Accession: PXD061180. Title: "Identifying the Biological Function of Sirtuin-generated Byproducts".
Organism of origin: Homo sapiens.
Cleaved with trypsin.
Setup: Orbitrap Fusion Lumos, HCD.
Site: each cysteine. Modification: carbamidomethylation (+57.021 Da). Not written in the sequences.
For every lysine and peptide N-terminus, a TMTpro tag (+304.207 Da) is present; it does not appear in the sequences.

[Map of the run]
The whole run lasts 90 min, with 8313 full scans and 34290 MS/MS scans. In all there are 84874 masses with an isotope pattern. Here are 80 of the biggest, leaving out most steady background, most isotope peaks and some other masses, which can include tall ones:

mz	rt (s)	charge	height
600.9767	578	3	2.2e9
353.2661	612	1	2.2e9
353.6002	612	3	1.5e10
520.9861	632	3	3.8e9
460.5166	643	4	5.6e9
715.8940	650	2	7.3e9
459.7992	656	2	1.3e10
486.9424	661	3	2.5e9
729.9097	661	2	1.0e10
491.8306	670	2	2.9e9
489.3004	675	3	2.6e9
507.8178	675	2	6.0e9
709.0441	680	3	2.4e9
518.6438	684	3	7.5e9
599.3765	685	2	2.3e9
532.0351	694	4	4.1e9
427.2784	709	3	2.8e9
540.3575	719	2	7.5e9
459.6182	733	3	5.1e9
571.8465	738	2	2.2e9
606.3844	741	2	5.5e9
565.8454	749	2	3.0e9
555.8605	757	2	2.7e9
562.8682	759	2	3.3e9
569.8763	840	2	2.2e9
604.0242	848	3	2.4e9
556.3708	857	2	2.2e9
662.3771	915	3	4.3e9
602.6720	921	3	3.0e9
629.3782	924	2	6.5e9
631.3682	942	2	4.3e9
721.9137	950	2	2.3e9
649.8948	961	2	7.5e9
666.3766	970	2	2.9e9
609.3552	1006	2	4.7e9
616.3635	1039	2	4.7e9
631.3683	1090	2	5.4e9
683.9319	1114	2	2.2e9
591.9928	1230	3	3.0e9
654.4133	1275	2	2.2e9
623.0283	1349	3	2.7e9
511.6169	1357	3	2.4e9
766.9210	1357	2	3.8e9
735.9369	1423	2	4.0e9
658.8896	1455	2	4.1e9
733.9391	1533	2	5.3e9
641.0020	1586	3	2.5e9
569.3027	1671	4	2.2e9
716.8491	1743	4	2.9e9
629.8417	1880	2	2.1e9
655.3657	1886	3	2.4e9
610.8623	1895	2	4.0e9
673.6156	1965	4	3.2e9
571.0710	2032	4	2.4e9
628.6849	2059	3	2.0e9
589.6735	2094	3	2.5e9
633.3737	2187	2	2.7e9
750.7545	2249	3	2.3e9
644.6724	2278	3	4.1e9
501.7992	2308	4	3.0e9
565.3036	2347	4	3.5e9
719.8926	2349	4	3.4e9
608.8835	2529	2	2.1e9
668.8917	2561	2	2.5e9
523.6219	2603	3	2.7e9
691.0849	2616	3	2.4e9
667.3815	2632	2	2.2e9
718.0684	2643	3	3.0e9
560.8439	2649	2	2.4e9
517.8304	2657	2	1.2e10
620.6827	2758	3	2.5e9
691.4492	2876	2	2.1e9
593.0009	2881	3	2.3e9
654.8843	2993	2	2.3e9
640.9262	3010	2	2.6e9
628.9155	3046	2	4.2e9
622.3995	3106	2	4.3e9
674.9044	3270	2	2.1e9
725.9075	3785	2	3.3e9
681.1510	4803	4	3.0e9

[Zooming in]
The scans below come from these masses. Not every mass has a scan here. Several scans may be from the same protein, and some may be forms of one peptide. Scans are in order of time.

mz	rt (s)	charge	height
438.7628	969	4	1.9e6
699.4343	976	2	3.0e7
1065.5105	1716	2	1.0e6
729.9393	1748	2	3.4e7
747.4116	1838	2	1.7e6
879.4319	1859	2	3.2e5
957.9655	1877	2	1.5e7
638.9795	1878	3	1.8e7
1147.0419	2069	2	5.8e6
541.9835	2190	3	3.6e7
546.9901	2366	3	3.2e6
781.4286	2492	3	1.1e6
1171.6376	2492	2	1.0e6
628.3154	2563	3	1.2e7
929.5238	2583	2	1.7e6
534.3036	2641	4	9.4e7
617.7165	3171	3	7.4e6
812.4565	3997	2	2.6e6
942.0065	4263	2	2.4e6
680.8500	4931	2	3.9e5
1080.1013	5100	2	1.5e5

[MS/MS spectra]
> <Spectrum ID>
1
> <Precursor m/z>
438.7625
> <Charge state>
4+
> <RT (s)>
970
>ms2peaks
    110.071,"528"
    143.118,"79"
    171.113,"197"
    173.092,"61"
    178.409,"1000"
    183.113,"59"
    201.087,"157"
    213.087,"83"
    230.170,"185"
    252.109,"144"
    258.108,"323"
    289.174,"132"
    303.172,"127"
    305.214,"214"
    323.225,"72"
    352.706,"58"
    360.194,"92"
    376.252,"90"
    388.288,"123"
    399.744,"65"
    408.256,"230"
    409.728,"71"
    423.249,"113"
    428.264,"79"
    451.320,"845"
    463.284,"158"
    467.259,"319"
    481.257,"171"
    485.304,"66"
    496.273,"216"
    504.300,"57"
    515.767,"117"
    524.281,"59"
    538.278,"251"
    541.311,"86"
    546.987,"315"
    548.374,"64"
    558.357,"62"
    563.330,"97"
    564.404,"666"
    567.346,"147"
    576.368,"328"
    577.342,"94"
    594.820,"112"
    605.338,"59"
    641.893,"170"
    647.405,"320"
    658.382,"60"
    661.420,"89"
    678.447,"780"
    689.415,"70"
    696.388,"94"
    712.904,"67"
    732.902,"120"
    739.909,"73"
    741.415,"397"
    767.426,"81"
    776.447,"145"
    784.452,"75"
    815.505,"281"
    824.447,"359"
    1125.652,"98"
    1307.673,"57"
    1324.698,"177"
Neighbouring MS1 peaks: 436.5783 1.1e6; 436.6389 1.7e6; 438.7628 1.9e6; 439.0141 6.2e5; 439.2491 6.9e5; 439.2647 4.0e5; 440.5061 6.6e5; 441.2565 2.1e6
Assignments: none
Rank 1: no reliable match

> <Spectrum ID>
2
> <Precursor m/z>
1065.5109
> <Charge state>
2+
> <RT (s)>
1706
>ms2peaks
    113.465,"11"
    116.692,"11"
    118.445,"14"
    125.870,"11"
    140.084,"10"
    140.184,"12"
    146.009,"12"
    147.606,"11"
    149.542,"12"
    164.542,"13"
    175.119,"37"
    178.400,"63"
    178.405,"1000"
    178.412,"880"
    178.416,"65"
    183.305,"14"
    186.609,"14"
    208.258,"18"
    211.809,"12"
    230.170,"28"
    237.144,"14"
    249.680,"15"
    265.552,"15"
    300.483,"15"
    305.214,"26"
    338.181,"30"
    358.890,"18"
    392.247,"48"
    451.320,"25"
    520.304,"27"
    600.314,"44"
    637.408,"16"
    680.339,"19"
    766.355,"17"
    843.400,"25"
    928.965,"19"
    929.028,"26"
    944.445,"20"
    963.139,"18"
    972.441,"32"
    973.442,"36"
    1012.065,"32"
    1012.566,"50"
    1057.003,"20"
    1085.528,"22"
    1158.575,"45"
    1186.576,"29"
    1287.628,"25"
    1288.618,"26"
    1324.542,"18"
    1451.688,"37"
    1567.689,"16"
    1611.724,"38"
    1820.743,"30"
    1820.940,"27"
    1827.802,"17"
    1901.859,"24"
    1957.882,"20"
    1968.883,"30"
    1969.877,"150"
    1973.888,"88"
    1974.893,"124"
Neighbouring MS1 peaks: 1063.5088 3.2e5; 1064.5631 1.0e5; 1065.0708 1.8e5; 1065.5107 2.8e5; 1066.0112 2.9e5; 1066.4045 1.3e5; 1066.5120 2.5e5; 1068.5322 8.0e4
Assignments:
ion	m/z
y1 +R	175.119
y2 +Y	338.181
y4 +YV	600.314
y7 +TNE	944.445
y9 +LT	1158.575
b1 +S	392.247
b2 +Q	520.304
b3 +C	680.339
b4 +Y	843.400
b5 +E	972.441
b6 +L	1085.528
b7 +T	1186.576
b8 +T	1287.628
precursor-NH3^2	1057.003
whole tag	305.214
b5 13C	973.442
Rank 1: SQCYELTTNEYVYR [90%]
Protein: Glucosidase 2 subunit beta (PRKCSH, P14314)

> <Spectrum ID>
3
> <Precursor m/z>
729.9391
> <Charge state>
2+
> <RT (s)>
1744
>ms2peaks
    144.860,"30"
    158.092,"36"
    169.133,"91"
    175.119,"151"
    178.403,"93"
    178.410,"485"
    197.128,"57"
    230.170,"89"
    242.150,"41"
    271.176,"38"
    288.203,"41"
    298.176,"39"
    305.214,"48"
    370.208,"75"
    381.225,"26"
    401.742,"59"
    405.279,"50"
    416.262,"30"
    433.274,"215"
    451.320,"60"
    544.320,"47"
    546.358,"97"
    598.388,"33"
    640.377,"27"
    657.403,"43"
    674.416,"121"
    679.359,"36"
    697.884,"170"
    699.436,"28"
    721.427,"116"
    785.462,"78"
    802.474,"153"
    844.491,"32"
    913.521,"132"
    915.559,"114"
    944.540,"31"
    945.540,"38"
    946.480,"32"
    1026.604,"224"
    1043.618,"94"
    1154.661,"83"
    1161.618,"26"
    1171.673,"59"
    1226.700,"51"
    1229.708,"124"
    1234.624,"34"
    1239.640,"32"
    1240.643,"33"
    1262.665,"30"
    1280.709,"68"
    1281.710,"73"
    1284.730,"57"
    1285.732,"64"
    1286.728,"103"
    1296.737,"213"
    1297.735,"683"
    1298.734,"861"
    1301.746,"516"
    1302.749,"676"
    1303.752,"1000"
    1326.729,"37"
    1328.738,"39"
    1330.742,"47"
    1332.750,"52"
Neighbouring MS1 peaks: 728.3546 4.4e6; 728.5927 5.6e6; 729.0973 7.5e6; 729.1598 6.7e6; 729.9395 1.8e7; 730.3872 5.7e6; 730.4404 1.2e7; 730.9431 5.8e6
Assignments:
ion	m/z
y1 +R	175.119
y2 +L	288.203
y3 +Q	416.262
y4 +Q	544.320
y5 +L	657.403
y6 +Q	785.462
y7 +Q	913.521
y8 +L	1026.604
b1 +Q	433.274
b2 +L	546.358
b3 +Q	674.416
b4 +Q	802.474
b5 +L	915.559
b6 +Q	1043.618
b7 +Q	1171.673
y1-NH3	158.092
y2-NH3	271.176
y5-NH3	640.377
a1	405.279
precursor-NH3^2	721.427
LQQ internal	370.208
whole tag	305.214
Rank 1: QLQQLQQLR [99%]
Protein: U4/U6.U5 tri-snRNP-associated protein 1 (SART1, O43290)

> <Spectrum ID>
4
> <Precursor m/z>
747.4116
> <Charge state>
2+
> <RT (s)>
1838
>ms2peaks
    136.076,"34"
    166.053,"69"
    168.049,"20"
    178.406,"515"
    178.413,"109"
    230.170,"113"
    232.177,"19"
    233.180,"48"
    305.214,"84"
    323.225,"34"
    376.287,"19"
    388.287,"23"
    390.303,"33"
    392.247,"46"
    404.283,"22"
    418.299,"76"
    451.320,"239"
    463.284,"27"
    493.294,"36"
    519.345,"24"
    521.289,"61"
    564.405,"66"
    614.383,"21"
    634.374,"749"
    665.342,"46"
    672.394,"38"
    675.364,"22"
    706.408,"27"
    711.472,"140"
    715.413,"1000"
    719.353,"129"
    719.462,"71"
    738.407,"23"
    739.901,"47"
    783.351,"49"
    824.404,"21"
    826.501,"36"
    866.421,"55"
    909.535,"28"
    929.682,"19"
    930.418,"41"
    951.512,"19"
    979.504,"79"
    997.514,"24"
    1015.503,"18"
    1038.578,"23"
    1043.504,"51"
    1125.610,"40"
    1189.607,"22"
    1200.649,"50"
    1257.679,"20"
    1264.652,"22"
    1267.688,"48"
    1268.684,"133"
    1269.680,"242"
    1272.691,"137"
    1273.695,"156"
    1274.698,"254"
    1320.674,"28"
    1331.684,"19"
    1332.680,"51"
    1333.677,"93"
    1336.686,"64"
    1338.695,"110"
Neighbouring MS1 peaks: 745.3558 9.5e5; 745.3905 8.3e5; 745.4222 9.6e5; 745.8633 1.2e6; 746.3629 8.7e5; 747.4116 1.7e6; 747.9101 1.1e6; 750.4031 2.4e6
Assignments:
ion	m/z
y1 +K	451.320
y2 +L	564.405
y3 +F	711.472
y4 +D	826.501
b1 +S	392.247
b2 +E	521.289
b4 +M[Oxidation]D	783.351
b5 +F	930.418
b6 +L	1043.504
y5-CH4SO	909.535
y6-CH4SO	1038.578
b4-CH4SO	719.353
b5-CH4SO	866.421
b6-CH4SO	979.504
a2	493.294
a6	1015.503
precursor-CH4SO^2	715.413
precursor-H2O^2	738.407
whole tag	305.214
Rank 1: SEM[Oxidation]DFLK [90%]
Protein: RAB11-binding protein RELCH (RELCH, Q9P260)

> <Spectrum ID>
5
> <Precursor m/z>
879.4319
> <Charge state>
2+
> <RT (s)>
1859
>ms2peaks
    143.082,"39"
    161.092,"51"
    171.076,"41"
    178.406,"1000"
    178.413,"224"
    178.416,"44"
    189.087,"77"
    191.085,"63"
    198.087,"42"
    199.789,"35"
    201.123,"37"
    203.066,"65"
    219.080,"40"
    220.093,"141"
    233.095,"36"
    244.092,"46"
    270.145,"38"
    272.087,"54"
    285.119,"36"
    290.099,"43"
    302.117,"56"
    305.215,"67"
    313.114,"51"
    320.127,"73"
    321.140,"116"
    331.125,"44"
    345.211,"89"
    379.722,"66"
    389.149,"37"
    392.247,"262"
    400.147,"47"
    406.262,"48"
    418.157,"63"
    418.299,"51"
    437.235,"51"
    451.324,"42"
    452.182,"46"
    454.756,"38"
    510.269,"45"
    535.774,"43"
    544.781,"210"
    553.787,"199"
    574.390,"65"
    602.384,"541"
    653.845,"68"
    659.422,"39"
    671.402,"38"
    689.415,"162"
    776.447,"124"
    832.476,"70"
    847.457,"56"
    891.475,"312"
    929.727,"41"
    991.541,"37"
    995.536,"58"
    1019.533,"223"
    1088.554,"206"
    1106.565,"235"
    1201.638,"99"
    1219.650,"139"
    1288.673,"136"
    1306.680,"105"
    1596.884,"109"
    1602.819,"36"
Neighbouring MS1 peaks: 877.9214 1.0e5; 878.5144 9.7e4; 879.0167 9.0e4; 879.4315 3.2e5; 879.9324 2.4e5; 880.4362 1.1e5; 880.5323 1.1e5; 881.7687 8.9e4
Assignments:
ion	m/z
y2 +SN	220.093
y3 +T	321.140
y4 +M	452.182
b1 +S	392.247
b3 +PI	602.384
b4 +S	689.415
b5 +S	776.447
b6 +D	891.475
b7 +Q	1019.533
b8 +S	1106.565
b9 +L	1219.650
b10 +S	1306.680
y2-NH3	203.066
b4-H2O	671.402
b8-H2O	1088.554
b9-H2O	1201.638
b10-H2O	1288.673
a3	574.390
a7	991.541
TS-CO internal	161.092
TS-H2O internal	171.076
TS internal	189.087
SM-CO internal	191.085
IS internal	201.123
SM internal	219.080
MT internal	233.095
DQ internal	244.092
SSD-H2O internal	272.087
SSD internal	290.099
SMT-H2O internal	302.117
SDQ-H2O internal	313.114
SMT internal	320.127
SDQ internal	331.125
SSDQ internal	418.157
whole tag	305.215
Rank 1: SPISSDQSLSMTSN [99%]
Protein: Mediator of RNA polymerase II transcription subunit 1 (MED1, Q15648)

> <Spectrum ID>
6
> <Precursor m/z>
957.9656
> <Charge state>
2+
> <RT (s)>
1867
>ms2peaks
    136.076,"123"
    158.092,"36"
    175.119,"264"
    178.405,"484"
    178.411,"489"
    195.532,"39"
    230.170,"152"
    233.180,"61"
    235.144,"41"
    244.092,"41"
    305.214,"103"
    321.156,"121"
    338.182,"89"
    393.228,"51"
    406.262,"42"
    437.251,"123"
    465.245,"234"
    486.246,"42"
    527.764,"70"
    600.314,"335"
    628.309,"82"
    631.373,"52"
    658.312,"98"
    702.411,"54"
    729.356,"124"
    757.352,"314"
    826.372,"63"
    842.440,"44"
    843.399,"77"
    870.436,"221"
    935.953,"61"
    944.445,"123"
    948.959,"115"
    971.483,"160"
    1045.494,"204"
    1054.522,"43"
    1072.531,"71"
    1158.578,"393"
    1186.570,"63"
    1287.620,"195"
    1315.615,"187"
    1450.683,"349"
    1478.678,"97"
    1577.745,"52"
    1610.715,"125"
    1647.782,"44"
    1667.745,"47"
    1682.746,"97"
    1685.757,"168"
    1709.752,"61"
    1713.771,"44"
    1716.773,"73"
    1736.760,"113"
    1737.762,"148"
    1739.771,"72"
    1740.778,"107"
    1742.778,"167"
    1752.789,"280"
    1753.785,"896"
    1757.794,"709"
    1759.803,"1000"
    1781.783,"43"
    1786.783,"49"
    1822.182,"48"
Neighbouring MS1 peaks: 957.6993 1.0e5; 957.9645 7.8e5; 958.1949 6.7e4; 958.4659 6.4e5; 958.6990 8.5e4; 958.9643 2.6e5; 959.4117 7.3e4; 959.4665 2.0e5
Relative to scan 2, this peptide measures about 215.09 Da lighter. Recurring here: that scan's y1, y2, y4, y7 and y9. Moved by the same mass: that scan's b3 to 465.245 (b1 here), b4 to 628.309 (b2 here), b5 to 757.352 (b3 here), b6 to 870.436 (b4 here), b7 to 971.483 (b5 here).
Assignments:
ion	m/z
y1 +R	175.119
y2 +Y	338.182
y3 +V	437.251
y4 +Y	600.314
y5 +E	729.356
y6 +N	843.399
y7 +T	944.445
y8 +T	1045.494
y9 +L	1158.578
y10 +E	1287.620
y11 +Y	1450.683
b1 +C	465.245
b2 +Y	628.309
b3 +E	757.352
b4 +L	870.436
b5 +T	971.483
b6 +T	1072.531
b7 +N	1186.570
b8 +E	1315.615
b9 +Y	1478.678
b10 +V	1577.745
y1-NH3	158.092
y2-NH3	321.156
y6-NH3	826.372
b6-H2O	1054.522
a4	842.440
precursor-H2O^2	948.959
NE internal	244.092
immonium Y	136.076
whole tag	305.214
Rank 1: CYELTTNEYVYR [99%]
Protein: Glucosidase 2 subunit beta (PRKCSH, P14314)

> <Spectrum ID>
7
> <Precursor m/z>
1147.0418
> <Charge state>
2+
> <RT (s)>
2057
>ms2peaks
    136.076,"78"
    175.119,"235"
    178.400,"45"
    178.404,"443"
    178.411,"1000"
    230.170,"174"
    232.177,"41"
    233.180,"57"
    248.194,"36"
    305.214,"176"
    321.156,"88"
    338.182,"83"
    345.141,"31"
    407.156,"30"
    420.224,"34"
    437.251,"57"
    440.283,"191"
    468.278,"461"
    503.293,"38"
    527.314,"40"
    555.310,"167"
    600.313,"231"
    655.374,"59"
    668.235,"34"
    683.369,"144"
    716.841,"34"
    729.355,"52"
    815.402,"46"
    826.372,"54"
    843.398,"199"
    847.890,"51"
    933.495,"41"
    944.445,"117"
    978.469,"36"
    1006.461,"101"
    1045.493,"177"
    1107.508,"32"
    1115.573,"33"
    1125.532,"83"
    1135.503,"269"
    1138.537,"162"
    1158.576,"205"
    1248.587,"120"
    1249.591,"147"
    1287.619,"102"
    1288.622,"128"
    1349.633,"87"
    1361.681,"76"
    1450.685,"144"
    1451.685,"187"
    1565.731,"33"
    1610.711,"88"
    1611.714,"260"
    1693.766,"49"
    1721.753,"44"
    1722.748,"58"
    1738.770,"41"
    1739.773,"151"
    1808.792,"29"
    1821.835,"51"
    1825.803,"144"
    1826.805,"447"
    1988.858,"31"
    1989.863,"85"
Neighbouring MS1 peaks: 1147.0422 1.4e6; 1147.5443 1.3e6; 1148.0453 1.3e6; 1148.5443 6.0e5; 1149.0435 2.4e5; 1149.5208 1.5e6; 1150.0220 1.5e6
Against scan 2, the neutral mass is about 163.06 Da heavier. The peaks in common include scan 2's y1, y2, y4, y7 and y9. Moved by the same mass: that scan's b1 to 555.310 (b2 here), b2 to 683.369 (b3 here), b3 to 843.398 (b4 here), b4 to 1006.461 (b5 here), b5 to 1135.503 (b6 here).
Assignments:
ion	m/z
y1 +R	175.119
y2 +Y	338.182
y3 +V	437.251
y4 +Y	600.313
y5 +E	729.355
y7 +TN	944.445
y8 +T	1045.493
y9 +L	1158.576
y10 +E	1287.619
y12 +CY	1610.711
y13 +Q	1738.770
y14 +S	1825.803
b1 +Y	468.278
b2 +S	555.310
b3 +Q	683.369
b4 +C	843.398
b5 +Y	1006.461
b6 +E	1135.503
b7 +L	1248.587
b8 +T	1349.633
b9 +T	1450.685
b11 +NE	1693.766
y2-NH3	321.156
y3-NH3	420.224
y11-H2O^2	716.841
y13-NH3	1721.753
y14-NH3	1808.792
b4-NH3	826.372
a1	440.283
a2	527.314
a3	655.374
a4	815.402
a5	978.469
a6	1107.508
precursor-NH3^2	1138.537
TNE internal	345.141
NEY internal	407.156
immonium Y	136.076
whole tag	305.214
b7 13C	1249.591
y10 13C	1288.622
b9 13C	1451.685
y13-NH3 13C	1722.748
Rank 1: YSQCYELTTNEYVYR [99%]
Protein: Glucosidase 2 subunit beta (PRKCSH, P14314)

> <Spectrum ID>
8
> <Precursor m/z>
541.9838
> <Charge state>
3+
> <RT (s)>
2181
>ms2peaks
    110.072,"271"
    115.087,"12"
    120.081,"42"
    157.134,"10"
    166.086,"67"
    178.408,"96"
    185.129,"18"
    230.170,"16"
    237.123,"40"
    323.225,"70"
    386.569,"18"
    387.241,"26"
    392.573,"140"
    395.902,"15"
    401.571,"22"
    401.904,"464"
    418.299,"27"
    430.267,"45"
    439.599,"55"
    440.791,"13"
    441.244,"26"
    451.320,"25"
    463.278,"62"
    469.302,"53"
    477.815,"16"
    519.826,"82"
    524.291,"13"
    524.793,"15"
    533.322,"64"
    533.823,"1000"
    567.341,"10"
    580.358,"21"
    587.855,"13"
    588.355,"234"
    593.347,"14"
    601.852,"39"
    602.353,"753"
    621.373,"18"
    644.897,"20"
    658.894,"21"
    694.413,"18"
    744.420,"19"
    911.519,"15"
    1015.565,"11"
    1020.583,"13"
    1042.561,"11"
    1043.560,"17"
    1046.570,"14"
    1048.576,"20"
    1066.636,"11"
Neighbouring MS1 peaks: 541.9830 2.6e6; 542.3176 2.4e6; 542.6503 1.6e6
Assignments: none
Rank 1: unassigned

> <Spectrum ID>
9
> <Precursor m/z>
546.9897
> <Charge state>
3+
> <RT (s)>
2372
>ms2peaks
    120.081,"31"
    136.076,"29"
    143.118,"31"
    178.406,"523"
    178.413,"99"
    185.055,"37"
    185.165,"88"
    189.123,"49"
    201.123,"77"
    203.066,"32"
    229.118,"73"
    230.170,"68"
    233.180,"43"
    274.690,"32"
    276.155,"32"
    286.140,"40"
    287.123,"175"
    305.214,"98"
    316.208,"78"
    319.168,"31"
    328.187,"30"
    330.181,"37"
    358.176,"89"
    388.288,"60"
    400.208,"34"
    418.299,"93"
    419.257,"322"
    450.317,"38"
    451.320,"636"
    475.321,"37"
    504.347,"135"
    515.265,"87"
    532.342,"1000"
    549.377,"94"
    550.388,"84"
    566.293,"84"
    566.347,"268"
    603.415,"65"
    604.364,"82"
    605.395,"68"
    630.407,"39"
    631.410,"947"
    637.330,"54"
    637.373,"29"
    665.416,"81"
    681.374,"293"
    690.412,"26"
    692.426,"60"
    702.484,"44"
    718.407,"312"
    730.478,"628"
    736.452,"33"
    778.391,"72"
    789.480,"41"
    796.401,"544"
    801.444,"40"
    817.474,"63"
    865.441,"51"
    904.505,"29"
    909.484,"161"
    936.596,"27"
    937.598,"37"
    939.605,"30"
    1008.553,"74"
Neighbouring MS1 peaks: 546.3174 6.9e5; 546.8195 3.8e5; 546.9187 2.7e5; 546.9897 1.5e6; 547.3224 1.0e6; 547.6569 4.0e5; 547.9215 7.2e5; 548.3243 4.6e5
Assignments:
ion	m/z
y1 +K	451.320
y2 +D	566.347
y3 +D	681.374
y4 +D	796.401
y5 +I	909.484
y6 +V	1008.553
b1 +N	419.257
b2 +I	532.342
b3 +V	631.410
b4 +V	730.478
y4-H2O	778.391
a2	504.347
a3	603.415
a4	702.484
ID-CO internal	201.123
ID internal	229.118
VID internal	328.187
whole tag	305.214
Rank 1: NIVVIDDDK [99%]
Protein: ETS-related transcription factor Elf-2 (ELF2, Q15723)

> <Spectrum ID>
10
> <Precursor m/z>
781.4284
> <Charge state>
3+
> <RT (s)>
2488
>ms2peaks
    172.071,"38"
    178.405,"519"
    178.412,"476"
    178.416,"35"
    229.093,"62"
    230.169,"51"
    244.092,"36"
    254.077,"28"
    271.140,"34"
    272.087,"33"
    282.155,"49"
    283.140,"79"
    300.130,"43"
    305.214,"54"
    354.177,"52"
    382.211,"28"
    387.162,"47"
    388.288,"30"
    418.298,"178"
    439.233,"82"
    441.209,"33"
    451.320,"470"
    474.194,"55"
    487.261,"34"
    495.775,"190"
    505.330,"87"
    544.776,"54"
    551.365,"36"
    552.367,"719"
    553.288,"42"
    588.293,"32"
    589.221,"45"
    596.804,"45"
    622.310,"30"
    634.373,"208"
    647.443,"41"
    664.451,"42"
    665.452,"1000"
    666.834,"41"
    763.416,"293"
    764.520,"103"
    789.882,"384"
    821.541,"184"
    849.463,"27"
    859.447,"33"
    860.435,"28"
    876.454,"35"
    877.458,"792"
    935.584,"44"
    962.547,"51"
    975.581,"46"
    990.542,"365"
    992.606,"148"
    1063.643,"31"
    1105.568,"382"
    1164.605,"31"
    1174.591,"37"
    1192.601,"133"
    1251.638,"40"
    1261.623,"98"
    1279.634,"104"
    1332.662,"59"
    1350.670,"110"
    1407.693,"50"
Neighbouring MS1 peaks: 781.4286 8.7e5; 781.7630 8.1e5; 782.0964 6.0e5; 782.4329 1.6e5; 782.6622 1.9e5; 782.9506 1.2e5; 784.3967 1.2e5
Assignments:
ion	m/z
y1 +K	451.320
y2 +T	552.367
y3 +L	665.452
y4 +V	764.520
y5 +G	821.541
y6 +N	935.584
y7 +G	992.606
y8 +A	1063.643
b1 +L	418.298
b2 +S	505.330
b3 +E	634.373
b4 +E	763.416
b5 +N	877.458
b6 +I	990.542
b7 +D	1105.568
b8 +S	1192.601
b9 +S	1279.634
b10 +A	1350.670
b11 +G	1407.693
y3-H2O	647.443
y7-NH3	975.581
b5-H2O	859.447
b5-NH3	860.435
b8-H2O	1174.591
b9-H2O	1261.623
b10-H2O	1332.662
a5	849.463
a6	962.547
a8	1164.605
a9	1251.638
GN internal	172.071
GNG internal	229.093
EN internal	244.092
NGV internal	271.140
AGNG internal	300.130
whole tag	305.214
Rank 1: LSEENIDSSAGNGVLTK [99%]
Protein: RAB11-binding protein RELCH (RELCH, Q9P260)

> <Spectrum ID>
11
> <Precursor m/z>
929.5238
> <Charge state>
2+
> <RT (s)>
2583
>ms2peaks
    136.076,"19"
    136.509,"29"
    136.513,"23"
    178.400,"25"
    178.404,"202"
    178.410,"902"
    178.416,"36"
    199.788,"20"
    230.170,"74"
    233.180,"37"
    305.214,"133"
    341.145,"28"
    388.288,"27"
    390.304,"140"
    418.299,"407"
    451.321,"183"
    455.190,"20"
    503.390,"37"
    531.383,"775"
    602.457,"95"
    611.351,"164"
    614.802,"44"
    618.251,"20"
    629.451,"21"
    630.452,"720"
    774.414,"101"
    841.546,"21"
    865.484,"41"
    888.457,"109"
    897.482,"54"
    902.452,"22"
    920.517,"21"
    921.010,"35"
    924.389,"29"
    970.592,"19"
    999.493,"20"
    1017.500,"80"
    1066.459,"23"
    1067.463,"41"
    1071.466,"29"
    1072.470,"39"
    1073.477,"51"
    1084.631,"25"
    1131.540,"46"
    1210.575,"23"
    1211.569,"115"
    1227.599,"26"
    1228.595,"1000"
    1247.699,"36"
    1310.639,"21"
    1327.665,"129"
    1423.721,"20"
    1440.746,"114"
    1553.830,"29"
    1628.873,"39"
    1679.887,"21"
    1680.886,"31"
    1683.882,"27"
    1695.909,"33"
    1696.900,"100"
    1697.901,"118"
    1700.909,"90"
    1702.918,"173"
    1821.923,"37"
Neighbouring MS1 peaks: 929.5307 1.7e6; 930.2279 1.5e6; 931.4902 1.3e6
Assignments:
ion	m/z
y1 +K	451.321
y2 +C	611.351
y3 +Y	774.414
y4 +N	888.457
y5 +E	1017.500
y6 +N	1131.540
y7 +P	1228.595
y7^2	614.802
y8 +V	1327.665
y9 +L	1440.746
b1 +L	418.299
b2 +L	531.383
b3 +V	630.452
b5 +PN	841.546
b6 +E	970.592
b7 +N	1084.631
b8 +Y	1247.699
y5-H2O	999.493
y7-H2O	1210.575
y7-NH3	1211.569
y8-NH3	1310.639
y9-NH3	1423.721
a1	390.304
a2	503.390
a3	602.457
precursor-H2O^2	920.517
precursor-NH3^2	921.010
PNE internal	341.145
PNEN internal	455.190
PNENY internal	618.251
immonium Y	136.076
whole tag	305.214
Rank 1: LLVPNENYCK [99%]
Protein: Deoxyhypusine synthase (DHPS, P49366)

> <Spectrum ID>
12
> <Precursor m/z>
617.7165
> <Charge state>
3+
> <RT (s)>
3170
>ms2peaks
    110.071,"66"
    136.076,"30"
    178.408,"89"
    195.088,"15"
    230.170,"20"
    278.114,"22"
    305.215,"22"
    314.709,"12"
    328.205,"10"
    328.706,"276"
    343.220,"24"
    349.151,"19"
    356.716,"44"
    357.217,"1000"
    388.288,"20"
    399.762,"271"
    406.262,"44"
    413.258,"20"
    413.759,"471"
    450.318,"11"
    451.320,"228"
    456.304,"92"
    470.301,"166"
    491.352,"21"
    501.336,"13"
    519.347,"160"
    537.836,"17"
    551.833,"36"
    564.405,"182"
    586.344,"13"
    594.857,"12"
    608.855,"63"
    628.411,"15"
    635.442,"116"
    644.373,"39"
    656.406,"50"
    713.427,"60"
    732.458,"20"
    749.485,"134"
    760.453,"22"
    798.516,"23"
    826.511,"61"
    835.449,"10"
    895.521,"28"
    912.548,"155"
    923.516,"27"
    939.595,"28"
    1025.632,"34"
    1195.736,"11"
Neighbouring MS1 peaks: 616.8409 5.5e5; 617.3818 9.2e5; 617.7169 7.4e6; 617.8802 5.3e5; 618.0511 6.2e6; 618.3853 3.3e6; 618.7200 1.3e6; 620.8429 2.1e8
Assignments:
ion	m/z
y1 +K	451.320
y2 +L	564.405
y3 +A	635.442
y4 +N	749.485
y5 +Y	912.548
y6 +I	1025.632
y8 +GL	1195.736
b1 +T	406.262
b2 +I	519.347
b3 +H	656.406
b3^2	328.706
b4 +G	713.427
b4^2	357.217
b5 +L	826.511
b5^2	413.759
b6 +I	939.595
b6^2	470.301
b7^2 +Y	551.833
b8^2 +N	608.855
b9^2 +A	644.373
y4-NH3	732.458
y5-NH3	895.521
b2-H2O	501.336
a2	491.352
a3	628.411
a5	798.516
HG internal	195.088
YN internal	278.114
YNA internal	349.151
immonium H	110.071
immonium Y	136.076
whole tag	305.215
Rank 1: TIHGLIYNALK [99%]
Protein: Serine/threonine-protein phosphatase 2A 56 kDa regulatory subunit delta isoform (PPP2R5D, Q14738) (or a close relative)

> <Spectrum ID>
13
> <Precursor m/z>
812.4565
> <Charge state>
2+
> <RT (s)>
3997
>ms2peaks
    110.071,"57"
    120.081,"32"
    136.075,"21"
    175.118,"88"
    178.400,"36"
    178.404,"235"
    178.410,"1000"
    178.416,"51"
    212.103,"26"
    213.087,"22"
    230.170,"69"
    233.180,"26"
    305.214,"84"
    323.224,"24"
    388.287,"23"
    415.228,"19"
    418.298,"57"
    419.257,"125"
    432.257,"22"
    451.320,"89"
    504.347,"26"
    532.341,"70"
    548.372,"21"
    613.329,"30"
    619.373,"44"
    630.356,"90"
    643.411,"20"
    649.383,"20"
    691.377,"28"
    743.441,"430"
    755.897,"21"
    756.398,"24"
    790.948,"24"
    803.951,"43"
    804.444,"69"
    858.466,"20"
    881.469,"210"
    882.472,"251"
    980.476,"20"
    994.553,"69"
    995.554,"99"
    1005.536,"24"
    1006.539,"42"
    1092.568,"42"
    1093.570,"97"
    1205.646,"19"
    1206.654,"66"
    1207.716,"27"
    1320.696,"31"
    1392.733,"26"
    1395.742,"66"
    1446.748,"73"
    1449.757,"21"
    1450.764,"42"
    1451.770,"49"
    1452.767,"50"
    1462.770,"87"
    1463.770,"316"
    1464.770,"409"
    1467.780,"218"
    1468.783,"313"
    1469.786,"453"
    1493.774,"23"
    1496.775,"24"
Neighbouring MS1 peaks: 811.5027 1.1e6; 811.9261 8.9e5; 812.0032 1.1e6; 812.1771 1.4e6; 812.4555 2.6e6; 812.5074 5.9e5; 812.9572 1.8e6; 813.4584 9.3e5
Assignments:
ion	m/z
y1 +R	175.118
y4 +GSL	432.257
y6 +PT	630.356
y7 +I	743.441
y8 +D	858.466
y9 +F	1005.536
y10 +S	1092.568
y11 +L	1205.646
b1 +N	419.257
b2 +L	532.341
b3 +S	619.373
b5 +FD	881.469
b6 +I	994.553
y4-NH3	415.228
y6-NH3	613.329
a2	504.347
immonium F	120.081
whole tag	305.214
Rank 1: NLSFDIPTGSLR [99%]
Protein: Intermembrane lipid transfer protein VPS13D (VPS13D, Q5THJ4)

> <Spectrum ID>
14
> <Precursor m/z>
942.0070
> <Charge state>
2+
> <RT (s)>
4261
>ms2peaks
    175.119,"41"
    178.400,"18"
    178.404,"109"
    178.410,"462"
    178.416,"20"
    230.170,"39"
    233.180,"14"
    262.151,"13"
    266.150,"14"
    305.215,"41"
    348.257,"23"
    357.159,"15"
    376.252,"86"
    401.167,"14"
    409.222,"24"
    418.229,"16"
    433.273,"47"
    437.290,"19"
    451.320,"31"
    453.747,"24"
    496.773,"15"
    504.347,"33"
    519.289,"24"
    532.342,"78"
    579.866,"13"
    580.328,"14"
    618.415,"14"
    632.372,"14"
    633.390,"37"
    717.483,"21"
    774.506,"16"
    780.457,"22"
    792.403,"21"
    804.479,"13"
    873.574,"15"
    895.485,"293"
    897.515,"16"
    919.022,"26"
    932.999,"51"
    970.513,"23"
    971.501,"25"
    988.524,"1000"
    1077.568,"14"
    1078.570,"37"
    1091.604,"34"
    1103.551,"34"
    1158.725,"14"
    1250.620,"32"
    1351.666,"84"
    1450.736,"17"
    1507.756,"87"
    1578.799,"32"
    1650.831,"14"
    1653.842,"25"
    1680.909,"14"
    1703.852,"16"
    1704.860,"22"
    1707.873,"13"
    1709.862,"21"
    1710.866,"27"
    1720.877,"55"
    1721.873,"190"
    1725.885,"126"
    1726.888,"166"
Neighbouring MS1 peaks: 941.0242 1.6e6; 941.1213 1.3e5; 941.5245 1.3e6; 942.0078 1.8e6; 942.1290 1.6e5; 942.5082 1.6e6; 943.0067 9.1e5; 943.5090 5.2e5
Assignments:
ion	m/z
y1 +R	175.119
y2 +S	262.151
y5 +SGI	519.289
y6 +L	632.372
y7 +C	792.403
y9 +PV	988.524
y10 +D	1103.551
y11 +F	1250.620
y12 +T	1351.666
y13 +V	1450.736
y14 +G	1507.756
b1 +A	376.252
b2 +G	433.273
b3 +V	532.342
b4 +T	633.390
b5 +F	780.457
b6 +D	895.485
b8 +PV	1091.604
y9-H2O	970.513
y9-NH3	971.501
a1	348.257
a3	504.347
precursor-H2O^2	932.999
PVC internal	357.159
whole tag	305.215
Rank 1: AGVTFDPVCLSGISR [99%]
Protein: Protein-glucosylgalactosylhydroxylysine glucosidase (PGGHG, Q32M88)

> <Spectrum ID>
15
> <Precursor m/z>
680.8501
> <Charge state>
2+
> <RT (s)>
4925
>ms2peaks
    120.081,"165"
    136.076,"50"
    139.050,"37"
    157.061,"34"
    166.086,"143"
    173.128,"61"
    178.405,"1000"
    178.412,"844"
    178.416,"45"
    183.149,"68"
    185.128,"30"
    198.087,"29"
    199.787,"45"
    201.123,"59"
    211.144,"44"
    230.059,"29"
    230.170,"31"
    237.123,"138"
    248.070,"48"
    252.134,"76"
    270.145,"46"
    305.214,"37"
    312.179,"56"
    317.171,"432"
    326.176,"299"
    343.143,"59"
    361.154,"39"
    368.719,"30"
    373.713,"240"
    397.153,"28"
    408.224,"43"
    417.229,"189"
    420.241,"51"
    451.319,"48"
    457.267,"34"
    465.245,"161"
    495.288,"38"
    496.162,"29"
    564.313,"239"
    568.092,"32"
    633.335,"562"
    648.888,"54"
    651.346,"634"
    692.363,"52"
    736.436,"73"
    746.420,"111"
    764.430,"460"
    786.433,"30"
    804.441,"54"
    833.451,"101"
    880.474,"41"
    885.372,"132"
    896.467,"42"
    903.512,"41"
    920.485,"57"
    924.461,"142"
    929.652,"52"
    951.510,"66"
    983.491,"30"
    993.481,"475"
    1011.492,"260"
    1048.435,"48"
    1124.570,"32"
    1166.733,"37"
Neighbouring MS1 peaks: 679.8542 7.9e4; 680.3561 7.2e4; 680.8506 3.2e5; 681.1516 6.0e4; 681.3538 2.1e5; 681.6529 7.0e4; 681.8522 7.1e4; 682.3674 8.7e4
Assignments:
ion	m/z
y1 +F	166.086
y2 +A	237.123
b1 +C	465.245
b2 +V	564.313
b3 +S	651.346
b4 +I	764.430
b5 +C	924.461
b6 +S	1011.492
b7 +L	1124.570
b3-H2O	633.335
b4-H2O	746.420
b6-H2O	993.481
a4	736.436
a5	896.467
a6	983.491
SI-CO internal	173.128
LA internal	185.128
SI internal	201.123
CS-H2O internal	230.059
CS internal	248.070
SIC-H2O internal	343.143
SIC internal	361.154
immonium F	120.081
whole tag	305.214
Rank 1: CVSICSLAF [99%]
Protein: WD repeat domain phosphoinositide-interacting protein 2 (WIPI2, Q9Y4P8)

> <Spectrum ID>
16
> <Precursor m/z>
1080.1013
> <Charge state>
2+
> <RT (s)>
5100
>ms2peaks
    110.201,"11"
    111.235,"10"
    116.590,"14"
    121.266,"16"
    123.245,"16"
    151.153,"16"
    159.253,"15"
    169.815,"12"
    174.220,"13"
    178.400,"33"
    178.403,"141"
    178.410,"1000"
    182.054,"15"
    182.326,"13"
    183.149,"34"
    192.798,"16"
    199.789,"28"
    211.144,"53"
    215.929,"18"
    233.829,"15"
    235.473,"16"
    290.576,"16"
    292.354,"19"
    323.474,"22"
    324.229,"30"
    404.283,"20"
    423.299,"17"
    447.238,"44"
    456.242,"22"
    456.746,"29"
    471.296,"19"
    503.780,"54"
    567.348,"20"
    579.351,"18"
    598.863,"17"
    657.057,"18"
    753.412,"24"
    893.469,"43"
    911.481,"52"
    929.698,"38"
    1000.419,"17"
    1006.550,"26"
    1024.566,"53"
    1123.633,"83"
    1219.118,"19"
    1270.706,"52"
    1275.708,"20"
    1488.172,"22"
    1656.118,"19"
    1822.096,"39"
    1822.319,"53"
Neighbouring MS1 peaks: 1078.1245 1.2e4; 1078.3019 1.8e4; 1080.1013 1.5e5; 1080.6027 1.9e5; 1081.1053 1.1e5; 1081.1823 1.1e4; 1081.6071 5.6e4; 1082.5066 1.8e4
Assignments:
ion	m/z
b1 +V	404.283
b2 +Y	567.348
b4 +AD	753.412
b6 +AS	911.481
b7 +L	1024.566
b8 +V	1123.633
b9 +F	1270.706
b6-H2O	893.469
b7-H2O	1006.550
Rank 1: VYADASLVFPLLVAETF [90%]
Protein: Deoxyhypusine synthase (DHPS, P49366)

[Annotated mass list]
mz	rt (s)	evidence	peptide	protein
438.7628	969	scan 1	unlabelled	-
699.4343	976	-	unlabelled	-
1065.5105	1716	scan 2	SQCYELTTNEYVYR	PRKCSH
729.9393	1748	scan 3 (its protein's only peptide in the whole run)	QLQQLQQLR	SART1 (rests on one peptide)
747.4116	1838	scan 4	SEM[Oxidation]DFLK	RELCH
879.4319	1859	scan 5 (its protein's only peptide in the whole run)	SPISSDQSLSMTSN	MED1 (rests on one peptide)
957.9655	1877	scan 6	CYELTTNEYVYR	PRKCSH
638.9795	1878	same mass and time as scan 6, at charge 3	CYELTTNEYVYR	PRKCSH
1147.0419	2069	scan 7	YSQCYELTTNEYVYR	PRKCSH
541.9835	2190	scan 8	unlabelled	-
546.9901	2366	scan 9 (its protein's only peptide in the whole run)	NIVVIDDDK	ELF2 (rests on one peptide)
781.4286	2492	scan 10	LSEENIDSSAGNGVLTK	RELCH
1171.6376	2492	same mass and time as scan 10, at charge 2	LSEENIDSSAGNGVLTK	RELCH
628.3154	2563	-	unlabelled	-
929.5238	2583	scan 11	LLVPNENYCK	DHPS
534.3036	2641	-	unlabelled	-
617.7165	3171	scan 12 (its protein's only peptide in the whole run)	TIHGLIYNALK	PPP2R5D (or a close relative) (rests on one peptide)
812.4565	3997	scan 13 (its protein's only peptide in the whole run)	NLSFDIPTGSLR	VPS13D (rests on one peptide)
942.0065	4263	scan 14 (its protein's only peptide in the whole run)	AGVTFDPVCLSGISR	PGGHG (rests on one peptide)
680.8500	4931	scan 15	CVSICSLAF	WIPI2
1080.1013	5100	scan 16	VYADASLVFPLLVAETF	DHPS

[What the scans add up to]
- Scans 2, 6 and 7: 3 peptides of Glucosidase 2 subunit beta (PRKCSH, P14314). These scans cover residues 412-426 of its 528 residues.
- Scans 4 and 10: 2 peptides of RAB11-binding protein RELCH (RELCH, Q9P260). These scans cover residues 385-391 and 888-904 of its 1216 residues.
- Scans 11 and 16: 2 peptides of Deoxyhypusine synthase (DHPS, P49366). These scans cover residues 169-178 and 339-355 of its 369 residues.